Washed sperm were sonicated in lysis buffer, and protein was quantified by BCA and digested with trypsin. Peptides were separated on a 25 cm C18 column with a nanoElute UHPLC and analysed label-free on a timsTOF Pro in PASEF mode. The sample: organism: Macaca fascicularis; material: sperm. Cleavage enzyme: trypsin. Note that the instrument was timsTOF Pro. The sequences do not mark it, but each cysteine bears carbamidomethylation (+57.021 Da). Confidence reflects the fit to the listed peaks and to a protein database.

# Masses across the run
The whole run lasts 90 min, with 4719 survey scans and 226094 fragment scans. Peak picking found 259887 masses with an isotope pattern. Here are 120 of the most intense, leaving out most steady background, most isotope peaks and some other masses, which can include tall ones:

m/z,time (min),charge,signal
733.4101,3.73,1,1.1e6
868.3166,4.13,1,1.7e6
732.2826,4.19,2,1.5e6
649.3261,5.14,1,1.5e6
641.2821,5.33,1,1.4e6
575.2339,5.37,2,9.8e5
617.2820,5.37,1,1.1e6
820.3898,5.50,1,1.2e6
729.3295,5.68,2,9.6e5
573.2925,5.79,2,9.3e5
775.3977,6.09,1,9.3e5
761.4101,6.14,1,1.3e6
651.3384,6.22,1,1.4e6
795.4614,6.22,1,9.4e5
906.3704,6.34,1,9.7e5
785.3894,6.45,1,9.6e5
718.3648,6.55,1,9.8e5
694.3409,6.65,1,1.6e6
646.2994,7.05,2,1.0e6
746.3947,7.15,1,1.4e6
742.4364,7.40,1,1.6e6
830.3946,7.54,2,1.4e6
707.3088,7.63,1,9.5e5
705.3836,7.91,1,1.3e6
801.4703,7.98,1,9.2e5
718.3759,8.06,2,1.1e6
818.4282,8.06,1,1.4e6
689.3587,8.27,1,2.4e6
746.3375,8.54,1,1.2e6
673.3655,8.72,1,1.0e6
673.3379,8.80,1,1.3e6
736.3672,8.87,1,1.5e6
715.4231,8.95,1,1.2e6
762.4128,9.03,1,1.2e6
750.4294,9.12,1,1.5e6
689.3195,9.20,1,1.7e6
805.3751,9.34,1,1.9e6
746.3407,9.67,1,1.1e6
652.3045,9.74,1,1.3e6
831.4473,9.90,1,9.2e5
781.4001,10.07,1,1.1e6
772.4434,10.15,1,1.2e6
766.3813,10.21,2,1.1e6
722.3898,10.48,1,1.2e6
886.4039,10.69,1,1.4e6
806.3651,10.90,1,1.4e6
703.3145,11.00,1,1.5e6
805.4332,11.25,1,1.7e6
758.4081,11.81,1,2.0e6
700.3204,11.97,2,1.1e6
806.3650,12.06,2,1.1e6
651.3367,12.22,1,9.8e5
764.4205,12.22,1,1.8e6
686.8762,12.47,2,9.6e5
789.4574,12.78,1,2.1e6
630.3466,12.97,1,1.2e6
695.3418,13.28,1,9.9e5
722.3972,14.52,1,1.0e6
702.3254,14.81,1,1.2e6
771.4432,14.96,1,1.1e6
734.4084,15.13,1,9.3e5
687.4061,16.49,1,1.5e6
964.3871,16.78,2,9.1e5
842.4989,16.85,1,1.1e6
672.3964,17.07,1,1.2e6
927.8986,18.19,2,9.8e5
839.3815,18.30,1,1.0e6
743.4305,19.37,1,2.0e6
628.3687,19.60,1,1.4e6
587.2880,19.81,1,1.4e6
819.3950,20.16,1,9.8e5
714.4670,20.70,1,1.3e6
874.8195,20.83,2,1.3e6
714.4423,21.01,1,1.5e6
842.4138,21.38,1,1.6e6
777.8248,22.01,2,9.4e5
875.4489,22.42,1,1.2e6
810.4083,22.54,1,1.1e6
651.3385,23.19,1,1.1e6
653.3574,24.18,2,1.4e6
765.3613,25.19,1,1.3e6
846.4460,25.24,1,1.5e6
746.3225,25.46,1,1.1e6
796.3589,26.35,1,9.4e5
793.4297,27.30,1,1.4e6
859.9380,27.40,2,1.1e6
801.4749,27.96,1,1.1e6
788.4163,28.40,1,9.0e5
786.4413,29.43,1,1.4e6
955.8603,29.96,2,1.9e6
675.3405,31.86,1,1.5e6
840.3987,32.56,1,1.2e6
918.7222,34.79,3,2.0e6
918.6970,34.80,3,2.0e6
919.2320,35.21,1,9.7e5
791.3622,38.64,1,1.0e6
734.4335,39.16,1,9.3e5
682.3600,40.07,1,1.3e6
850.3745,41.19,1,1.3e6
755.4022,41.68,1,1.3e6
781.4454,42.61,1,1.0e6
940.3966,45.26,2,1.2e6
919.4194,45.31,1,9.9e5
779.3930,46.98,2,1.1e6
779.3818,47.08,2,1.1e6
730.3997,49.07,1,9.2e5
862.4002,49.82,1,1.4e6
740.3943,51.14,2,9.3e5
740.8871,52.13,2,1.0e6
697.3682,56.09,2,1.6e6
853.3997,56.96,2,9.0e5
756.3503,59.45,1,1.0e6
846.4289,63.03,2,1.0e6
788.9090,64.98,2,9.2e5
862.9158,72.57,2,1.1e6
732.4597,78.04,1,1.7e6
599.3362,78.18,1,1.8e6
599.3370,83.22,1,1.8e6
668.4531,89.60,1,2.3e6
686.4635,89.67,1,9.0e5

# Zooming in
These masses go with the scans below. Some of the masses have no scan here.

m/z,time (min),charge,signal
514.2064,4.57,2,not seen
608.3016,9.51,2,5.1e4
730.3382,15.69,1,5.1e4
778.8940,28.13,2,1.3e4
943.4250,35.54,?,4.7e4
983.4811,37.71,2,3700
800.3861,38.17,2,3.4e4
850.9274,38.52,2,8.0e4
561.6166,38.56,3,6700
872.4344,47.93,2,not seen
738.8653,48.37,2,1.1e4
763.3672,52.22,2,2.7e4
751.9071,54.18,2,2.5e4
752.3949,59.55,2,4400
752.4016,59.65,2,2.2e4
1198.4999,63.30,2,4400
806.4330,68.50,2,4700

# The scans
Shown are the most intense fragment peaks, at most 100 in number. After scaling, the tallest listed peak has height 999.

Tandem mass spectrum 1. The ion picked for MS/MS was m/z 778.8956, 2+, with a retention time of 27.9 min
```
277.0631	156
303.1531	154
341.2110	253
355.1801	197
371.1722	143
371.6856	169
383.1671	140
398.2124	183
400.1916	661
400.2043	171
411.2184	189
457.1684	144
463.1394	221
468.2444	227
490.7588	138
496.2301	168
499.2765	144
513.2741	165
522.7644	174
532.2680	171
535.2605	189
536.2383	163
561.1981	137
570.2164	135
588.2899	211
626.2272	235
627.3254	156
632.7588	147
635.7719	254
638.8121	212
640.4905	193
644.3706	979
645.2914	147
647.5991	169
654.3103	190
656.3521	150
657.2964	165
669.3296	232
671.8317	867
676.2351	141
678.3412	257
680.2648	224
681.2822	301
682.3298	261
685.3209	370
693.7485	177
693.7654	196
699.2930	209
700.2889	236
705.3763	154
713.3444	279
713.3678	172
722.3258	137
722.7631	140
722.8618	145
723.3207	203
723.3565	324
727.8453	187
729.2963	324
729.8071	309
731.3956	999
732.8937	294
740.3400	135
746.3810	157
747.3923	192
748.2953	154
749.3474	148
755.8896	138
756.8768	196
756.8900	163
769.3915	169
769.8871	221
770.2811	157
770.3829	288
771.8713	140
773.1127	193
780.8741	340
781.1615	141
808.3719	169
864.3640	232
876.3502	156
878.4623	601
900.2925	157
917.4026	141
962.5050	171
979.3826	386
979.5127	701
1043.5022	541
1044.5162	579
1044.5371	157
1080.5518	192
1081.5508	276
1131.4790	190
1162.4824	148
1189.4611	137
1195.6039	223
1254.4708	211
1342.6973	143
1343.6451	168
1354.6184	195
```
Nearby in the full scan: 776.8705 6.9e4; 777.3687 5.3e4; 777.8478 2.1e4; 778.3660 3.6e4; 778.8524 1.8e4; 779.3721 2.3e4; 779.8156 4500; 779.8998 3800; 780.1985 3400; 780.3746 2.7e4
Fragment assignments:
532.2680 y_10-NH3²⁺
644.3706 y_6
671.8317 y_12²⁺
713.3444 y_13-H2O²⁺
731.3956 y_7
769.8871 precursor-H2O²⁺
770.3829 precursor-NH3²⁺
808.3719 b_7-H2O
878.4623 y_8
962.5050 y_9-NH3
979.5127 y_9
1080.5518 y_10
1195.6039 y_11
ID: LTFDTTFSPNTGKK
Match probability: 99%
Could also be: none in contention

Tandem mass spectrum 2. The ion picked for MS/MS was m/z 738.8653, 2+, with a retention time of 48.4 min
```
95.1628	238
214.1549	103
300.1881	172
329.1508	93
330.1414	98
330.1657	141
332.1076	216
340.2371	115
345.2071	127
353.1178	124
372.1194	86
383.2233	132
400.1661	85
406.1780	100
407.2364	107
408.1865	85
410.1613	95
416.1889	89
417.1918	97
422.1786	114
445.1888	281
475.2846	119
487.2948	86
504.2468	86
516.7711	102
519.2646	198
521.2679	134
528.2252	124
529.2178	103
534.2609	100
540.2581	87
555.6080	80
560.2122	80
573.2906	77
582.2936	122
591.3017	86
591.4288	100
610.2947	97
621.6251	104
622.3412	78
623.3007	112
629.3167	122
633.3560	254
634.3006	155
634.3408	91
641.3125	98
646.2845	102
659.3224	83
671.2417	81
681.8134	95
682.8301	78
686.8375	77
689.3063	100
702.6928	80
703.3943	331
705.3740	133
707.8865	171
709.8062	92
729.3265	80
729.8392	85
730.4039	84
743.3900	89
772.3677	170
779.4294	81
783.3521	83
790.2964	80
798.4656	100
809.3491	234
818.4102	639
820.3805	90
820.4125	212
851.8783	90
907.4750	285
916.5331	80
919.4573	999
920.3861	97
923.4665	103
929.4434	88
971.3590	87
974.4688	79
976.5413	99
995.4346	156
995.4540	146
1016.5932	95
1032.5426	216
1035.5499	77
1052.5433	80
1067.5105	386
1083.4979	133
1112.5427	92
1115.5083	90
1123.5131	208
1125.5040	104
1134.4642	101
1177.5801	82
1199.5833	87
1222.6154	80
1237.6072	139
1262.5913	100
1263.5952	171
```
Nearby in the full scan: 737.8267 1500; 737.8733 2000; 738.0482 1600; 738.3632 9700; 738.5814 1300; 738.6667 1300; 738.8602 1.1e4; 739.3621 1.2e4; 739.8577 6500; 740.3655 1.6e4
Fragment assignments:
330.1657 b_3
332.1076 internal TDD
406.1780 y_3
417.1918 a_4
445.1888 b_4
516.7711 y_9²⁺
519.2646 y_4
540.2581 b_5-H2O
641.3125 b_6-H2O
659.3224 b_6
703.3943 y_6
818.4102 y_7
919.4573 y_8
1032.5426 y_9
1262.5913 y_11
ID: ITDDLTDAIICAR
Match probability: 99%
Could also be: none in contention

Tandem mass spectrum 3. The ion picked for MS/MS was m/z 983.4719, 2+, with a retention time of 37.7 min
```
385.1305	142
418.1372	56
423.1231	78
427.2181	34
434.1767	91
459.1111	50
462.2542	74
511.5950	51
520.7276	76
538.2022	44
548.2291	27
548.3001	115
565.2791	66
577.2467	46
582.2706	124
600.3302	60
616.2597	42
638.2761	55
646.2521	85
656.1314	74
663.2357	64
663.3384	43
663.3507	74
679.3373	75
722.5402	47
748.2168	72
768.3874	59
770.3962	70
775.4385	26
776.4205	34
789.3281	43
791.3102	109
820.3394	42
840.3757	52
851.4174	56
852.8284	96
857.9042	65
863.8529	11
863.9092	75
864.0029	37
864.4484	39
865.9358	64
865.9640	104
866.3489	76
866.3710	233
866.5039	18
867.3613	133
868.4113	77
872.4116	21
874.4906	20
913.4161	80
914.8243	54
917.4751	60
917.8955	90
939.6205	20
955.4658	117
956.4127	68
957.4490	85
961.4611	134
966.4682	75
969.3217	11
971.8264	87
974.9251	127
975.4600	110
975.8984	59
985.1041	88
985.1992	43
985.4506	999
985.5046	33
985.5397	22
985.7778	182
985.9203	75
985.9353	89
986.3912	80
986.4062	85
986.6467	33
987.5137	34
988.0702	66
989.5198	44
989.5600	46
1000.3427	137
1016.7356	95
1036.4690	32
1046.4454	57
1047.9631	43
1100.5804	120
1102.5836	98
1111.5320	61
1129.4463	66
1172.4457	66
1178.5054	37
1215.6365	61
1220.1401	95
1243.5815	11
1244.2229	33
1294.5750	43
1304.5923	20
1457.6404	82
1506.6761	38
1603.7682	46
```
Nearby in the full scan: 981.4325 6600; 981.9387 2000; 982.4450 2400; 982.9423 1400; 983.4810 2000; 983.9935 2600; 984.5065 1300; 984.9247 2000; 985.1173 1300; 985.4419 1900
Fragment assignments:
548.3001 y_5
775.4385 y_7
857.9042 b_15-H2O²⁺
866.3710 b_7
874.4906 y_8
985.5397 y_9-H2O
1100.5804 y_10
1215.6365 y_11
1603.7682 y_14
ID: SKFDCLDPEVLNSQVSK
Match probability: 90%
Could also be: none in contention

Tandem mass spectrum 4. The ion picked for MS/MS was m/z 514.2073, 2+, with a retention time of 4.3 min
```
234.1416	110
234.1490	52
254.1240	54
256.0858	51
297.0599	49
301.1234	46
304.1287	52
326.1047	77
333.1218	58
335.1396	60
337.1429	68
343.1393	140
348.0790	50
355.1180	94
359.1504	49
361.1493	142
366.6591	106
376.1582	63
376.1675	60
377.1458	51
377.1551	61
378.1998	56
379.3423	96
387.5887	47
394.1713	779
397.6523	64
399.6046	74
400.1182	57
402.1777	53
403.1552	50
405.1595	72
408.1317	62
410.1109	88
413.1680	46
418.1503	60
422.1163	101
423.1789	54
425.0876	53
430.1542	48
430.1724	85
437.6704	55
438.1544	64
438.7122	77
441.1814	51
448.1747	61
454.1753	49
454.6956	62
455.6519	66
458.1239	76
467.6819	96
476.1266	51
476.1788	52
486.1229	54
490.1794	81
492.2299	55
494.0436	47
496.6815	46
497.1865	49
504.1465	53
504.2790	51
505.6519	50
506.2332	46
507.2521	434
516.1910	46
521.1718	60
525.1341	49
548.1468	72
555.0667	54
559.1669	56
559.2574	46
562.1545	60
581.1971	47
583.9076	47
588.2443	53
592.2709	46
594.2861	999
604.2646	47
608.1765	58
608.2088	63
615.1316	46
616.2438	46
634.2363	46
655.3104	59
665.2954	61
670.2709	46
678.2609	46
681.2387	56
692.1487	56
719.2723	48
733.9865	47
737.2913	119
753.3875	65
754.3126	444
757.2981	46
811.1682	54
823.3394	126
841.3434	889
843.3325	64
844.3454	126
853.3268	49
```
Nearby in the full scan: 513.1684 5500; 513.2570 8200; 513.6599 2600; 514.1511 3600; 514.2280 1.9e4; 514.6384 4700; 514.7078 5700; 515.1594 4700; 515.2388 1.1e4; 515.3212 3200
Fragment assignments:
234.1416 y_2
256.0858 b_3-H2O
343.1393 internal CSL-H2O
361.1493 internal CSL
376.1582 y_3-H2O
377.1458 y_3-NH3
394.1713 y_3
507.2521 y_4
594.2861 y_5
634.2363 b_6
737.2913 y_6-NH3
754.3126 y_6
823.3394 y_7-H2O
841.3434 y_7
ID: GESCSLCSK
Match probability: 99%
Could also be: none in contention

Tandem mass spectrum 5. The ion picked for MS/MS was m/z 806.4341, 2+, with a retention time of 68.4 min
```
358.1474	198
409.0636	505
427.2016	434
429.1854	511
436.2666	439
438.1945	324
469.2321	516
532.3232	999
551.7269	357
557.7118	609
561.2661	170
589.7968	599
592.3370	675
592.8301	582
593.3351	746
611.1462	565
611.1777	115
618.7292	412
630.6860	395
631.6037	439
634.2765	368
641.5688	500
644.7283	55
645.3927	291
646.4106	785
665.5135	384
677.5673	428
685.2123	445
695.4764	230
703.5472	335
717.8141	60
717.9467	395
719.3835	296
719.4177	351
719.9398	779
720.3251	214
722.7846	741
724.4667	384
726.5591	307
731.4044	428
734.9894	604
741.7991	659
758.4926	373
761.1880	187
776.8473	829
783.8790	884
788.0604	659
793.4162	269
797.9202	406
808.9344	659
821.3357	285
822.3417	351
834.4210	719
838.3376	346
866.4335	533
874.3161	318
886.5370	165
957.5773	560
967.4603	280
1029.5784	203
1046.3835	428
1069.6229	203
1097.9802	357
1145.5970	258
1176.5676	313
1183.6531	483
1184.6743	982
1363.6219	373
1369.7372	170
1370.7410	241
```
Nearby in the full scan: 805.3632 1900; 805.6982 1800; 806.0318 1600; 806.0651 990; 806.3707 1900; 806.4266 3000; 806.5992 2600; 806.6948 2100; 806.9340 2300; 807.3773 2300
Fragment assignments:
429.1854 b_4
532.3232 y_4
592.3370 y_10²⁺
645.3927 y_5
758.4926 y_6
797.9202 precursor-NH3²⁺
886.5370 y_7
957.5773 y_8
967.4603 b_9
1183.6531 y_10
1369.7372 y_12
1370.7410 y_12 isotope
ID: IEDAPEAQILPFLR
Match probability: 90%
Could also be: none in contention

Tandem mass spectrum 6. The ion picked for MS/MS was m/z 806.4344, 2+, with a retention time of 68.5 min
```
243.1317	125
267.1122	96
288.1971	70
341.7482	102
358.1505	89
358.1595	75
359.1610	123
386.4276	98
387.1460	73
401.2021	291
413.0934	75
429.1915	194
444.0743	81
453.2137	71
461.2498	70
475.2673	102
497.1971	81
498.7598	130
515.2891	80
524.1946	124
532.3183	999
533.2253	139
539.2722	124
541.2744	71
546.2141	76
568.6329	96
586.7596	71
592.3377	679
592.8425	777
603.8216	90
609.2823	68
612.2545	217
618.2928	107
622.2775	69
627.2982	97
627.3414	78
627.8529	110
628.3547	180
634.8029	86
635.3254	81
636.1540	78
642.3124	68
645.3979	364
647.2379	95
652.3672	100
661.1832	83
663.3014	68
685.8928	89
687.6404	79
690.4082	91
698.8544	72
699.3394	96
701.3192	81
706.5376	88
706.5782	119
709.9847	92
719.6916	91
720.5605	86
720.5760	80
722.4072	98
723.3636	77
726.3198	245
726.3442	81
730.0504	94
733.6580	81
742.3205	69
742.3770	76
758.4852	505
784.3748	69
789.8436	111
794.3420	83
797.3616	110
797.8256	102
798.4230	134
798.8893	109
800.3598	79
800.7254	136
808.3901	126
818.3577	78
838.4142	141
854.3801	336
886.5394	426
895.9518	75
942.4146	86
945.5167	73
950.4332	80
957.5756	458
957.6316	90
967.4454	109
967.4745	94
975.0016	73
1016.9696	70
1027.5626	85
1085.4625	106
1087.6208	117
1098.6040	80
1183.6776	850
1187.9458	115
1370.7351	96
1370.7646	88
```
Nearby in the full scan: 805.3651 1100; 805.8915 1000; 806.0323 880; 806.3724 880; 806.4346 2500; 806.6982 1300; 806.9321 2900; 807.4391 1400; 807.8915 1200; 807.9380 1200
Same precursor as scan 5 and at about the same time. The peaks in common include that scan's b_9, y_4, y_5, y_6, y_7, y_8, y_10 and y_10²⁺.
Fragment assignments:
243.1317 b_2
288.1971 y_2
358.1595 b_3
429.1915 b_4
515.2891 y_4-NH3
532.3183 y_4
539.2722 internal PEAQI
592.3377 y_10²⁺
592.8425 y_10²⁺ isotope
627.8529 y_11²⁺
645.3979 y_5
726.3198 b_7
758.4852 y_6
854.3801 b_8
886.5394 y_7
950.4332 b_9-NH3
957.5756 y_8
967.4745 b_9
1183.6776 y_10
ID: IEDAPEAQILPFLR
Match probability: 99%
Could also be: none in contention

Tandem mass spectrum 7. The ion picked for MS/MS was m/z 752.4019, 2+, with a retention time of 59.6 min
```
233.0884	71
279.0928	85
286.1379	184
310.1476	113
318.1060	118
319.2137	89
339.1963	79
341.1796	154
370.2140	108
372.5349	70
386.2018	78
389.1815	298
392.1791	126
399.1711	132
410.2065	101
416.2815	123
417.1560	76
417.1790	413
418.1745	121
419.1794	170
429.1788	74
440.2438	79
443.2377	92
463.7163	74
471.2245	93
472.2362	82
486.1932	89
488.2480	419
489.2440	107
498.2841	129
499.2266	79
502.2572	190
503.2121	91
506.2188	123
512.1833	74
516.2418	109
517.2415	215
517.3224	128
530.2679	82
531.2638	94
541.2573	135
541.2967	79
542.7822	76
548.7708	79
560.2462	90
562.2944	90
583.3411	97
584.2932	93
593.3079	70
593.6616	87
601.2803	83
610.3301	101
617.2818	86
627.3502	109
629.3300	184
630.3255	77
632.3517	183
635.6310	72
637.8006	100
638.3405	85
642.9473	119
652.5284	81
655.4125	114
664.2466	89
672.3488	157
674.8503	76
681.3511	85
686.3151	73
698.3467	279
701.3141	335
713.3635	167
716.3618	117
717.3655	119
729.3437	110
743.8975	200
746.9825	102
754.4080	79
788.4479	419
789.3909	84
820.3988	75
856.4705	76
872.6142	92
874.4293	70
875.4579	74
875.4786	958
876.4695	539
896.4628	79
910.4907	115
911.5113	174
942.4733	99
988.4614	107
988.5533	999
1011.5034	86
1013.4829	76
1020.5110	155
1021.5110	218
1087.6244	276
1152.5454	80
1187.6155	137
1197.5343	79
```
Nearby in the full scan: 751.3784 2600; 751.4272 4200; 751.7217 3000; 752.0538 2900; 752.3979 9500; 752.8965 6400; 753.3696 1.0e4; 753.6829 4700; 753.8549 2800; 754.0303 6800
Fragment assignments:
286.1379 b_3
389.1815 a_4
399.1711 b_4-H2O
416.2815 y_4
417.1790 b_4
488.2480 a_5
499.2266 b_5-NH3
516.2418 b_5
517.3224 y_5
629.3300 b_6
632.3517 y_6
698.3467 b_7-H2O
716.3618 b_7
743.8975 precursor-NH3²⁺
788.4479 y_8
875.4786 y_9
988.5533 y_10
1087.6244 y_11
1187.6155 b_12
ID: VGQ[+0.9840]MVLSGVDTVLGK
Match probability: 95%
Could also be: none in contention

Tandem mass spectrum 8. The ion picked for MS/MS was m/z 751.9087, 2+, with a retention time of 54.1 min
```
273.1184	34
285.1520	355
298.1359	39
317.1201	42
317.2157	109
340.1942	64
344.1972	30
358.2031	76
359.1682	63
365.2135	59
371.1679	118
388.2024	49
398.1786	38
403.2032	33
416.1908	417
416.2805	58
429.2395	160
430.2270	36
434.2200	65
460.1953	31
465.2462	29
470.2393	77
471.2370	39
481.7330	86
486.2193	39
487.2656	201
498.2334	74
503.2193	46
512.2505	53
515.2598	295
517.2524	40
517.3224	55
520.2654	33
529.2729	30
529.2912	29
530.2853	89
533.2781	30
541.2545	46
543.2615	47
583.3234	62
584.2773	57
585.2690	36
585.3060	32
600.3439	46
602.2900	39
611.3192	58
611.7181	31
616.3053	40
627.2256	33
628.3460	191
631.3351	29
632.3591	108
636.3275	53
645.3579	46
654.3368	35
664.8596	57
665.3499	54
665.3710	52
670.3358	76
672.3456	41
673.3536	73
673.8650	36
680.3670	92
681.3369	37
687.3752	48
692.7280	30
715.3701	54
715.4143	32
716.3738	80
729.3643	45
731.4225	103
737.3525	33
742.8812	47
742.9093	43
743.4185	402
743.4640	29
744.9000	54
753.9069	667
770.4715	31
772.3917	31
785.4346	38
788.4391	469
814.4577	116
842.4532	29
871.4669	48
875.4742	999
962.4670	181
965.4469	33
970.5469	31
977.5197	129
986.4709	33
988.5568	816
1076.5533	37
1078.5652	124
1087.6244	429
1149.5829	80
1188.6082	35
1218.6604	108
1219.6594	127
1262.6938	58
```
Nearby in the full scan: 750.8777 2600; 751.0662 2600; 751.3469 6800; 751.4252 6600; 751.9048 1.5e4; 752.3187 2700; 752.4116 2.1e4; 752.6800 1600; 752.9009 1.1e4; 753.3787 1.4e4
Relative to scan 7, the neutral mass is about 0.99 Da lighter. Recurring here: that scan's y_4, y_5, y_6, y_8, y_9, y_10 and y_11. Moved by the same mass: that scan's b_3 to 285.1520, b_4 to 416.1908, b_5 to 515.2598, b_6 to 628.3460, b_7 to 715.3701.
Fragment assignments:
285.1520 b_3
317.2157 y_3
344.1972 internal MVL
359.1682 internal QMV
398.1786 b_4-H2O
416.1908 b_4
416.2805 y_4
429.2395 y_9-H2O²⁺
487.2656 a_5
498.2334 b_5-NH3
515.2598 b_5
517.3224 y_5
600.3439 a_6
611.3192 b_6-NH3
628.3460 b_6
632.3591 y_6
664.8596 y_13-H2O²⁺
665.3499 y_13-NH3²⁺
673.8650 y_13²⁺
687.3752 a_7
715.3701 b_7
731.4225 y_7
742.9093 precursor-H2O²⁺
772.3917 b_8
788.4391 y_8
871.4669 b_9
875.4742 y_9
970.5469 y_10-H2O
986.4709 b_10
988.5568 y_10
1087.6244 y_11
1218.6604 y_12
1219.6594 y_12 isotope
ID: VGQMVLSGVDTVLGK
Match probability: 99%
Could also be: none in contention

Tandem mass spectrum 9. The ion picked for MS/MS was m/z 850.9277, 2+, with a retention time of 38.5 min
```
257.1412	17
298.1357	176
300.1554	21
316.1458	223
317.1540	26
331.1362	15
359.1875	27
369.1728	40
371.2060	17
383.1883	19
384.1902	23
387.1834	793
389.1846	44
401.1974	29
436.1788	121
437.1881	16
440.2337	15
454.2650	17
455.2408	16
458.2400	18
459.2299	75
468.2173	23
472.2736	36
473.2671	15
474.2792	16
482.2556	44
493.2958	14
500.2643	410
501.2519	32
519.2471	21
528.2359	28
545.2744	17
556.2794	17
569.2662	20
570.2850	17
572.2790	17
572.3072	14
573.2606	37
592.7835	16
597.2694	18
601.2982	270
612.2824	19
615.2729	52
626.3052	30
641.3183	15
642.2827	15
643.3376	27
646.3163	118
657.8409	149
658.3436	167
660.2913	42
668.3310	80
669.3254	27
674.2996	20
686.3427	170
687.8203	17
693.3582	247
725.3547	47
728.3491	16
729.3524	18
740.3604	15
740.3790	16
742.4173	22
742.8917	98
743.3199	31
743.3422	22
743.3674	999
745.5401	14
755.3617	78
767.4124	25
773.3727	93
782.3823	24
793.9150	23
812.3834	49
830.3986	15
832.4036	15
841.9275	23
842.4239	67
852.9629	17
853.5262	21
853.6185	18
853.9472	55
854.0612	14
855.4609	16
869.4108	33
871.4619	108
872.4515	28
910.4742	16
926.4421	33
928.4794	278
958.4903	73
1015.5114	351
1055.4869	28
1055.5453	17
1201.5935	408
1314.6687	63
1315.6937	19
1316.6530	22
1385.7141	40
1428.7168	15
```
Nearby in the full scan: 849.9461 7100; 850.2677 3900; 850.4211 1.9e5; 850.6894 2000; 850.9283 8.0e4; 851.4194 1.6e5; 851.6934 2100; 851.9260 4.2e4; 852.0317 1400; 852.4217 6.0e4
Fragment assignments:
298.1357 b_3-H2O
316.1458 b_3
331.1362 internal WSG
359.1875 a_4
369.1728 b_4-H2O
371.2060 internal AIW
387.1834 b_4
436.1788 y_3
459.2299 internal WSGK
472.2736 a_5
482.2556 b_5-H2O
500.2643 b_5
592.7835 y_10-NH3²⁺
601.2982 y_10²⁺
646.3163 y_5
657.8409 y_11²⁺
658.3436 a_6
668.3310 b_6-H2O
686.3427 b_6
693.3582 y_12²⁺
725.3547 y_6-H2O
742.8917 y_13²⁺
743.3674 y_6
755.3617 b_7-H2O
773.3727 b_7
812.3834 b_8-H2O
830.3986 b_8
841.9275 precursor-H2O²⁺
842.4239 precursor-NH3²⁺
871.4619 y_7
910.4742 y_8-H2O
928.4794 y_8
958.4903 b_9
1015.5114 y_9
1055.5453 b_10
1201.5935 y_10
1314.6687 y_11
1385.7141 y_12
ID: DTVAIWSGKPPLCEK
Match probability: 99%
Could also be: none in contention

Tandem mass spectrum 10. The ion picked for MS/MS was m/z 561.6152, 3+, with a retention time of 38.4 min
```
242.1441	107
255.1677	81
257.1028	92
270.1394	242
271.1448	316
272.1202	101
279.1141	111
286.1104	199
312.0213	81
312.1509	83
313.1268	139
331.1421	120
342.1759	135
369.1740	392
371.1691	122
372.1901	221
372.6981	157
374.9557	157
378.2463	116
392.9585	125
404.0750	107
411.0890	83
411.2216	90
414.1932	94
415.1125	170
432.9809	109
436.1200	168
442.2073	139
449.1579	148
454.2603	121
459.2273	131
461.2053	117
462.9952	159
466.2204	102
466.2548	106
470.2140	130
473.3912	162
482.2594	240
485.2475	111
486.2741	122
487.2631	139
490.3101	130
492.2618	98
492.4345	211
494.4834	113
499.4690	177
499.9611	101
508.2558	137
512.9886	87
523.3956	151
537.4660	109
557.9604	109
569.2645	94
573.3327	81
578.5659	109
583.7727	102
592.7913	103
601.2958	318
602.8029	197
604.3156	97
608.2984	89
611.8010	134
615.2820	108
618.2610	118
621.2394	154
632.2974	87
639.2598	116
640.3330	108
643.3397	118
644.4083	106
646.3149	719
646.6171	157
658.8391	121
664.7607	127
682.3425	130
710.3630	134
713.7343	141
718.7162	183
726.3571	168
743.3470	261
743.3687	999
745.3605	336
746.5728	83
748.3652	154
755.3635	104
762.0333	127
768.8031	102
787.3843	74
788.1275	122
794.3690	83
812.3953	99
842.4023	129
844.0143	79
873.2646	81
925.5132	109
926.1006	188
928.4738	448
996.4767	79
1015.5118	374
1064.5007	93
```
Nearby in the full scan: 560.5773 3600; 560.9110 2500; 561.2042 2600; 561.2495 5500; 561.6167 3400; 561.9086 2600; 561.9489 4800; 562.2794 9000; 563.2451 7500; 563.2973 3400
Compared with scan 9, the neutral mass is about 18.02 Da lighter. Recurring here: scan 9's y_5, y_6, y_8, y_9 and y_10²⁺. Shifted by that mass: that scan's b_4 to 369.1740, b_5 to 482.2594, b_7 to 755.3635, b_8 to 812.3953.
Fragment assignments:
270.1394 a_3
369.1740 b_4
371.1691 internal PLC
372.1901 y_6²⁺
454.2603 a_5
459.2273 internal WSGK
482.2594 b_5
508.2558 y_9²⁺
592.7913 y_10-NH3²⁺
601.2958 y_10²⁺
646.3149 y_5
726.3571 y_6-NH3
743.3687 y_6
755.3635 b_7
794.3690 b_8-H2O
812.3953 b_8
928.4738 y_8
1015.5118 y_9
ID: DT[-18.0106]VAIWSGKPPLCEK
Match probability: 55%
Could also be: D[-18.0106]TVAIWSGKPPLCEK 35%

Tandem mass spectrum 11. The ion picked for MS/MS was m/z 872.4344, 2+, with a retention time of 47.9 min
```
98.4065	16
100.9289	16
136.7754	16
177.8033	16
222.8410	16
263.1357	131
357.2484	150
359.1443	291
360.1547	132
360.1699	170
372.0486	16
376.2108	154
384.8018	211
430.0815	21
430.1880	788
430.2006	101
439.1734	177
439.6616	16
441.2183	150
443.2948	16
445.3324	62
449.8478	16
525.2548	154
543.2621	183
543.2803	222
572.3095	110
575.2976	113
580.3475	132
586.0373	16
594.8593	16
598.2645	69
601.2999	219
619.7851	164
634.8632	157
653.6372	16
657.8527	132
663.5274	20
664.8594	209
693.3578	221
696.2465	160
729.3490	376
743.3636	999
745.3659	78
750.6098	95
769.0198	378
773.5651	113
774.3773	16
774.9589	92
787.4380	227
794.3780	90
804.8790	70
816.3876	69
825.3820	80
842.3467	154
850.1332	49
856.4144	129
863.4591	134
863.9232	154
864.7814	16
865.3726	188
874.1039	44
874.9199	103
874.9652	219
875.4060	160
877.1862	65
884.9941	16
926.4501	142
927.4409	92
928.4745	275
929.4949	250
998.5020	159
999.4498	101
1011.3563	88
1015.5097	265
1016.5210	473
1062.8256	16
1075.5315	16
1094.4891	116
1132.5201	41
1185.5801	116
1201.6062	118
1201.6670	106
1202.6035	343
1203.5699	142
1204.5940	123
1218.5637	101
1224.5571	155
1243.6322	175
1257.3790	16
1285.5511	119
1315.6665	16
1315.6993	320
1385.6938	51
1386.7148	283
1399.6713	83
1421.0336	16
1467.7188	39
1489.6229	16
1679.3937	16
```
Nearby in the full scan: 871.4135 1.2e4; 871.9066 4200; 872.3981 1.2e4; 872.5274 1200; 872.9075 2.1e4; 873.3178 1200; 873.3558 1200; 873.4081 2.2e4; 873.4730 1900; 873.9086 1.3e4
Fragment assignments: no ion series assigned
ID: not identified

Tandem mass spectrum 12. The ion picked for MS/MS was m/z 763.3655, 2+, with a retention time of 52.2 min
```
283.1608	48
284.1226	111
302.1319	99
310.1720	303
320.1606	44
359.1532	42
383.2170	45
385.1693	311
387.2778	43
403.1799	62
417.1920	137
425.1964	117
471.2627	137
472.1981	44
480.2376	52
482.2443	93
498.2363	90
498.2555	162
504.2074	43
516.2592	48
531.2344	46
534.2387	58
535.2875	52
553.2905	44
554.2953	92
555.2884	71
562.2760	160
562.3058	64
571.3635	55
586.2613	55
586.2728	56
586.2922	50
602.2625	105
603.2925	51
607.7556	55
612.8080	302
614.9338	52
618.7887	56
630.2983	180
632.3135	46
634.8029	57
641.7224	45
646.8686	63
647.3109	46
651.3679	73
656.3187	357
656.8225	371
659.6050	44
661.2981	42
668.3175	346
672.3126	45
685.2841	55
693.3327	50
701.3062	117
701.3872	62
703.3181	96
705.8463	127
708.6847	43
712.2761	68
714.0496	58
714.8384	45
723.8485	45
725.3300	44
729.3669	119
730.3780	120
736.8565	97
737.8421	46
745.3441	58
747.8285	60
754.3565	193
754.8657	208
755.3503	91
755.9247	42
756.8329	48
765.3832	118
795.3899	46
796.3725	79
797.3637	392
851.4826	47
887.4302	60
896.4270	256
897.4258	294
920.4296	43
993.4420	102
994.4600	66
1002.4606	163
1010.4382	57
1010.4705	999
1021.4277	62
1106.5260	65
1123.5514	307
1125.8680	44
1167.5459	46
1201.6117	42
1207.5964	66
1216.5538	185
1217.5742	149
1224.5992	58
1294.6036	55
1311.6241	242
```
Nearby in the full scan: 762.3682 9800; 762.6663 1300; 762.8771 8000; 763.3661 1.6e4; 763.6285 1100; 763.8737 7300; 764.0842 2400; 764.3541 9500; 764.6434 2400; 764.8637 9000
Fragment assignments:
284.1226 b_3-H2O
302.1319 b_3
310.1720 y_2
359.1532 internal DKD
385.1693 b_4-H2O
403.1799 b_4
425.1964 y_3
498.2555 b_5-H2O
516.2592 b_5
535.2875 y_4-H2O
553.2905 y_4
562.2760 y_9²⁺
612.8080 y_10²⁺
630.2983 b_6
647.3109 y_11-H2O²⁺
656.3187 y_11²⁺
656.8225 y_11²⁺ isotope
668.3175 y_5
705.8463 y_12²⁺
729.3669 b_7
754.3565 precursor-H2O²⁺
797.3637 y_6
896.4270 y_7
993.4420 y_8-NH3
1010.4705 y_8
1106.5260 y_9-NH3
1123.5514 y_9
1216.5538 b_11
1224.5992 y_10
1294.6036 y_11-NH3
1311.6241 y_11
ID: DVSTLNVEDKDYK
Match probability: 99%
Could also be: none in contention

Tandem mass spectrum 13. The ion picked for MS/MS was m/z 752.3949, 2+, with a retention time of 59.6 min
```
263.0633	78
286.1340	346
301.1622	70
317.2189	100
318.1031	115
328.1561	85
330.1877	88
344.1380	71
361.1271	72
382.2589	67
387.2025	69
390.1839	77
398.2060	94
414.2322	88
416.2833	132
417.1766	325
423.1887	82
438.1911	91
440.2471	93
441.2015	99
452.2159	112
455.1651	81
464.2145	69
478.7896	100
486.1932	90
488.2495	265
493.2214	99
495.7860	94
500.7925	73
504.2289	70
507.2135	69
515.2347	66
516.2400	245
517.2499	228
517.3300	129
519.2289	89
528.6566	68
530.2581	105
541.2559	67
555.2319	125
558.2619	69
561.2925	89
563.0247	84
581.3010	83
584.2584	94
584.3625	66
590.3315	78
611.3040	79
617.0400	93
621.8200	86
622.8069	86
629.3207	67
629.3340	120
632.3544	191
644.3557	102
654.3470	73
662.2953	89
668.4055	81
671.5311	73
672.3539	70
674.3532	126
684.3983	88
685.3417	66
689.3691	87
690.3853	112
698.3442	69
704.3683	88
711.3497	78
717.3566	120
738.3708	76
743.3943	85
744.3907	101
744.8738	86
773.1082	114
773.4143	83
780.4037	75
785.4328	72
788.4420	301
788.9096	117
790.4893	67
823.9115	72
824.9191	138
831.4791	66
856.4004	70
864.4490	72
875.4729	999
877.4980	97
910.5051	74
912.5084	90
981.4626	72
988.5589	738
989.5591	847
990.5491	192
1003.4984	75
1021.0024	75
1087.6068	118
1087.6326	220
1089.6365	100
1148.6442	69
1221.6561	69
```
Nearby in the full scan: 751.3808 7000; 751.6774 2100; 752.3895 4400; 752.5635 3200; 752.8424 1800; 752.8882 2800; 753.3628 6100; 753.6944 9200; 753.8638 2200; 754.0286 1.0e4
Same precursor as scan 7 and at about the same time. Shared peaks include scan 7's b_6, y_4, y_5, y_6, y_8, y_9, y_10 and y_11.
Fragment assignments:
286.1340 b_3
317.2189 y_3
416.2833 y_4
417.1766 b_4
488.2495 a_5
516.2400 b_5
517.3300 y_5
629.3340 b_6
632.3544 y_6
674.3532 y_13²⁺
698.3442 b_7-H2O
743.3943 precursor-H2O²⁺
788.4420 y_8
875.4729 y_9
988.5589 y_10
989.5591 y_10 isotope
1087.6326 y_11
ID: VGQ[+0.9840]MVLSGVDTVLGK
Match probability: 95%
Could also be: none in contention

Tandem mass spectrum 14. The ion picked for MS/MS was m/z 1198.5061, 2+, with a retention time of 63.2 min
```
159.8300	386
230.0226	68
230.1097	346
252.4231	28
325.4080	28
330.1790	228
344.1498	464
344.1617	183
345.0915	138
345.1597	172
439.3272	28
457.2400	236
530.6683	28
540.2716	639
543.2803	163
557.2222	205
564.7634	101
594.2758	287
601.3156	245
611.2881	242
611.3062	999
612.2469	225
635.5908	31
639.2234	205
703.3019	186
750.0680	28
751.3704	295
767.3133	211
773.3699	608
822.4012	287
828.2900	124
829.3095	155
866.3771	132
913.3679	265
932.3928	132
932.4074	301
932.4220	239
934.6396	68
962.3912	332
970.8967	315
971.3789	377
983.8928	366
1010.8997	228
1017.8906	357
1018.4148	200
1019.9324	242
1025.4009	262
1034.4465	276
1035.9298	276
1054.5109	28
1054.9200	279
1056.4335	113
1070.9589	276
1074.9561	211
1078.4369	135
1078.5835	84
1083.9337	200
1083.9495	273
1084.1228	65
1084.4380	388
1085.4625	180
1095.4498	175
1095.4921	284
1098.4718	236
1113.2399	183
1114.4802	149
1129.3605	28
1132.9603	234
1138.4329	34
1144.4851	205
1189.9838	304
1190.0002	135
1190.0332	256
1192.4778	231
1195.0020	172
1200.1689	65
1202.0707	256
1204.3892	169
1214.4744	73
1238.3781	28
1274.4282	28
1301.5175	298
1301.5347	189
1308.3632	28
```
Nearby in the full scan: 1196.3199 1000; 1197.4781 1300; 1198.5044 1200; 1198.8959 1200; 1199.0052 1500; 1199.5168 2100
Fragment assignments:
230.1097 y_2
344.1617 y_3
457.2400 y_4
540.2716 b_5
594.2758 b_6-NH3
611.3062 b_6
822.4012 b_8
932.4074 y_8
1078.4369 y_9-NH3
1095.4921 y_9
1190.0002 precursor-NH3²⁺
1301.5347 b_12
ID: NLTPNAPNMCGMYCSDLLNPN
Match probability: 55%
Could also be: none in contention

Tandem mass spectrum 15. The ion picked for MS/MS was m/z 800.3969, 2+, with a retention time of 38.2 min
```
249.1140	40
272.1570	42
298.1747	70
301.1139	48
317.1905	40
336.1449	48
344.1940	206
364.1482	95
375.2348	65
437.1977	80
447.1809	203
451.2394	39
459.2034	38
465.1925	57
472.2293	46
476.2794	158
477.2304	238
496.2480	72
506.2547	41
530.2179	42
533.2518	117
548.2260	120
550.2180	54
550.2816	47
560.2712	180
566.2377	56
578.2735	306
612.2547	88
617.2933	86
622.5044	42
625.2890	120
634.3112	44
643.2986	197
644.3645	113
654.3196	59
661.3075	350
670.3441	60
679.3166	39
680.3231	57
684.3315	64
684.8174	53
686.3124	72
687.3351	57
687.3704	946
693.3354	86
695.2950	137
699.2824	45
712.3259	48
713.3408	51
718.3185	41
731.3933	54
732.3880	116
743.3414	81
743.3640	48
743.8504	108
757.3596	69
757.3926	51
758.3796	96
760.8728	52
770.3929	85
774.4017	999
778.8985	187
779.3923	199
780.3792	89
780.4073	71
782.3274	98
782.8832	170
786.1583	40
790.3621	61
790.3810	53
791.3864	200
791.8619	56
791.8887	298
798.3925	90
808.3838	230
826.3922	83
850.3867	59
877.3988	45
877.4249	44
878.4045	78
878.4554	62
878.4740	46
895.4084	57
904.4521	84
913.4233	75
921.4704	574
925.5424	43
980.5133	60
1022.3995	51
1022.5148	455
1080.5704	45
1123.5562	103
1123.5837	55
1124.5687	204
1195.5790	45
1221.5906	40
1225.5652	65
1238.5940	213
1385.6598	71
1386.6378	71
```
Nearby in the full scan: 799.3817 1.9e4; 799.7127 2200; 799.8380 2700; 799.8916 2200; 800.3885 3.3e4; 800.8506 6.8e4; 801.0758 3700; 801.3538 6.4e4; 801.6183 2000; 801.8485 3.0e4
Against scan 1, this peptide measures about 43.00 Da heavier. Moved by the same mass: that scan's y_6 to 687.3704, y_7 to 774.4017, y_8 to 921.4704, y_9 to 1022.5148, y_11 to 1238.5940.
Fragment assignments:
344.1940 b_3-H2O
364.1482 internal TFD
375.2348 y_3
437.1977 internal TTFS
465.1925 internal TFDT
476.2794 y_4
477.2304 b_4
550.2816 a_5
560.2712 b_5-H2O
578.2735 b_5
661.3075 b_6-H2O
670.3441 y_6-NH3
679.3166 b_6
684.3315 y_12-H2O²⁺
684.8174 y_12-NH3²⁺
687.3704 y_6
693.3354 y_12²⁺
743.8504 y_13²⁺
757.3926 y_7-NH3
774.4017 y_7
791.3864 precursor-H2O²⁺
791.8887 precursor-NH3²⁺
798.3925 a_7
808.3838 b_7-H2O
826.3922 b_7
895.4084 b_8-H2O
904.4521 y_8-NH3
913.4233 b_8
921.4704 y_8
1022.5148 y_9
1123.5837 y_10
1221.5906 y_11-NH3
1225.5652 b_11
1238.5940 y_11
1385.6598 y_12
ID: LTFDTTFSPNTGK[+43.0058]K
Match probability: 90%
Could also be: none in contention

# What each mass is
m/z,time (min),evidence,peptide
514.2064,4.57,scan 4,GESCSLCSK
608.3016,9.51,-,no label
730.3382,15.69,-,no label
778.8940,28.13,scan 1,LTFDTTFSPNTGKK
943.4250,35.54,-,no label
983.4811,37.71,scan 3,SKFDCLDPEVLNSQVSK
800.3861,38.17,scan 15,LTFDTTFSPNTGK[+43.0058]K
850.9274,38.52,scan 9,DTVAIWSGKPPLCEK
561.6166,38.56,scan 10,DT[-18.0106]VAIWSGKPPLCEK (site uncertain)
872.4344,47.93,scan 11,no label
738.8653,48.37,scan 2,ITDDLTDAIICAR
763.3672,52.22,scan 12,DVSTLNVEDKDYK
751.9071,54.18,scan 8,VGQMVLSGVDTVLGK
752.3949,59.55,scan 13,VGQ[+0.9840]MVLSGVDTVLGK
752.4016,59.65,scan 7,VGQ[+0.9840]MVLSGVDTVLGK
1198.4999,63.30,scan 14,NLTPNAPNMCGMYCSDLLNPN (uncertain)
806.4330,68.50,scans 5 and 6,IEDAPEAQILPFLR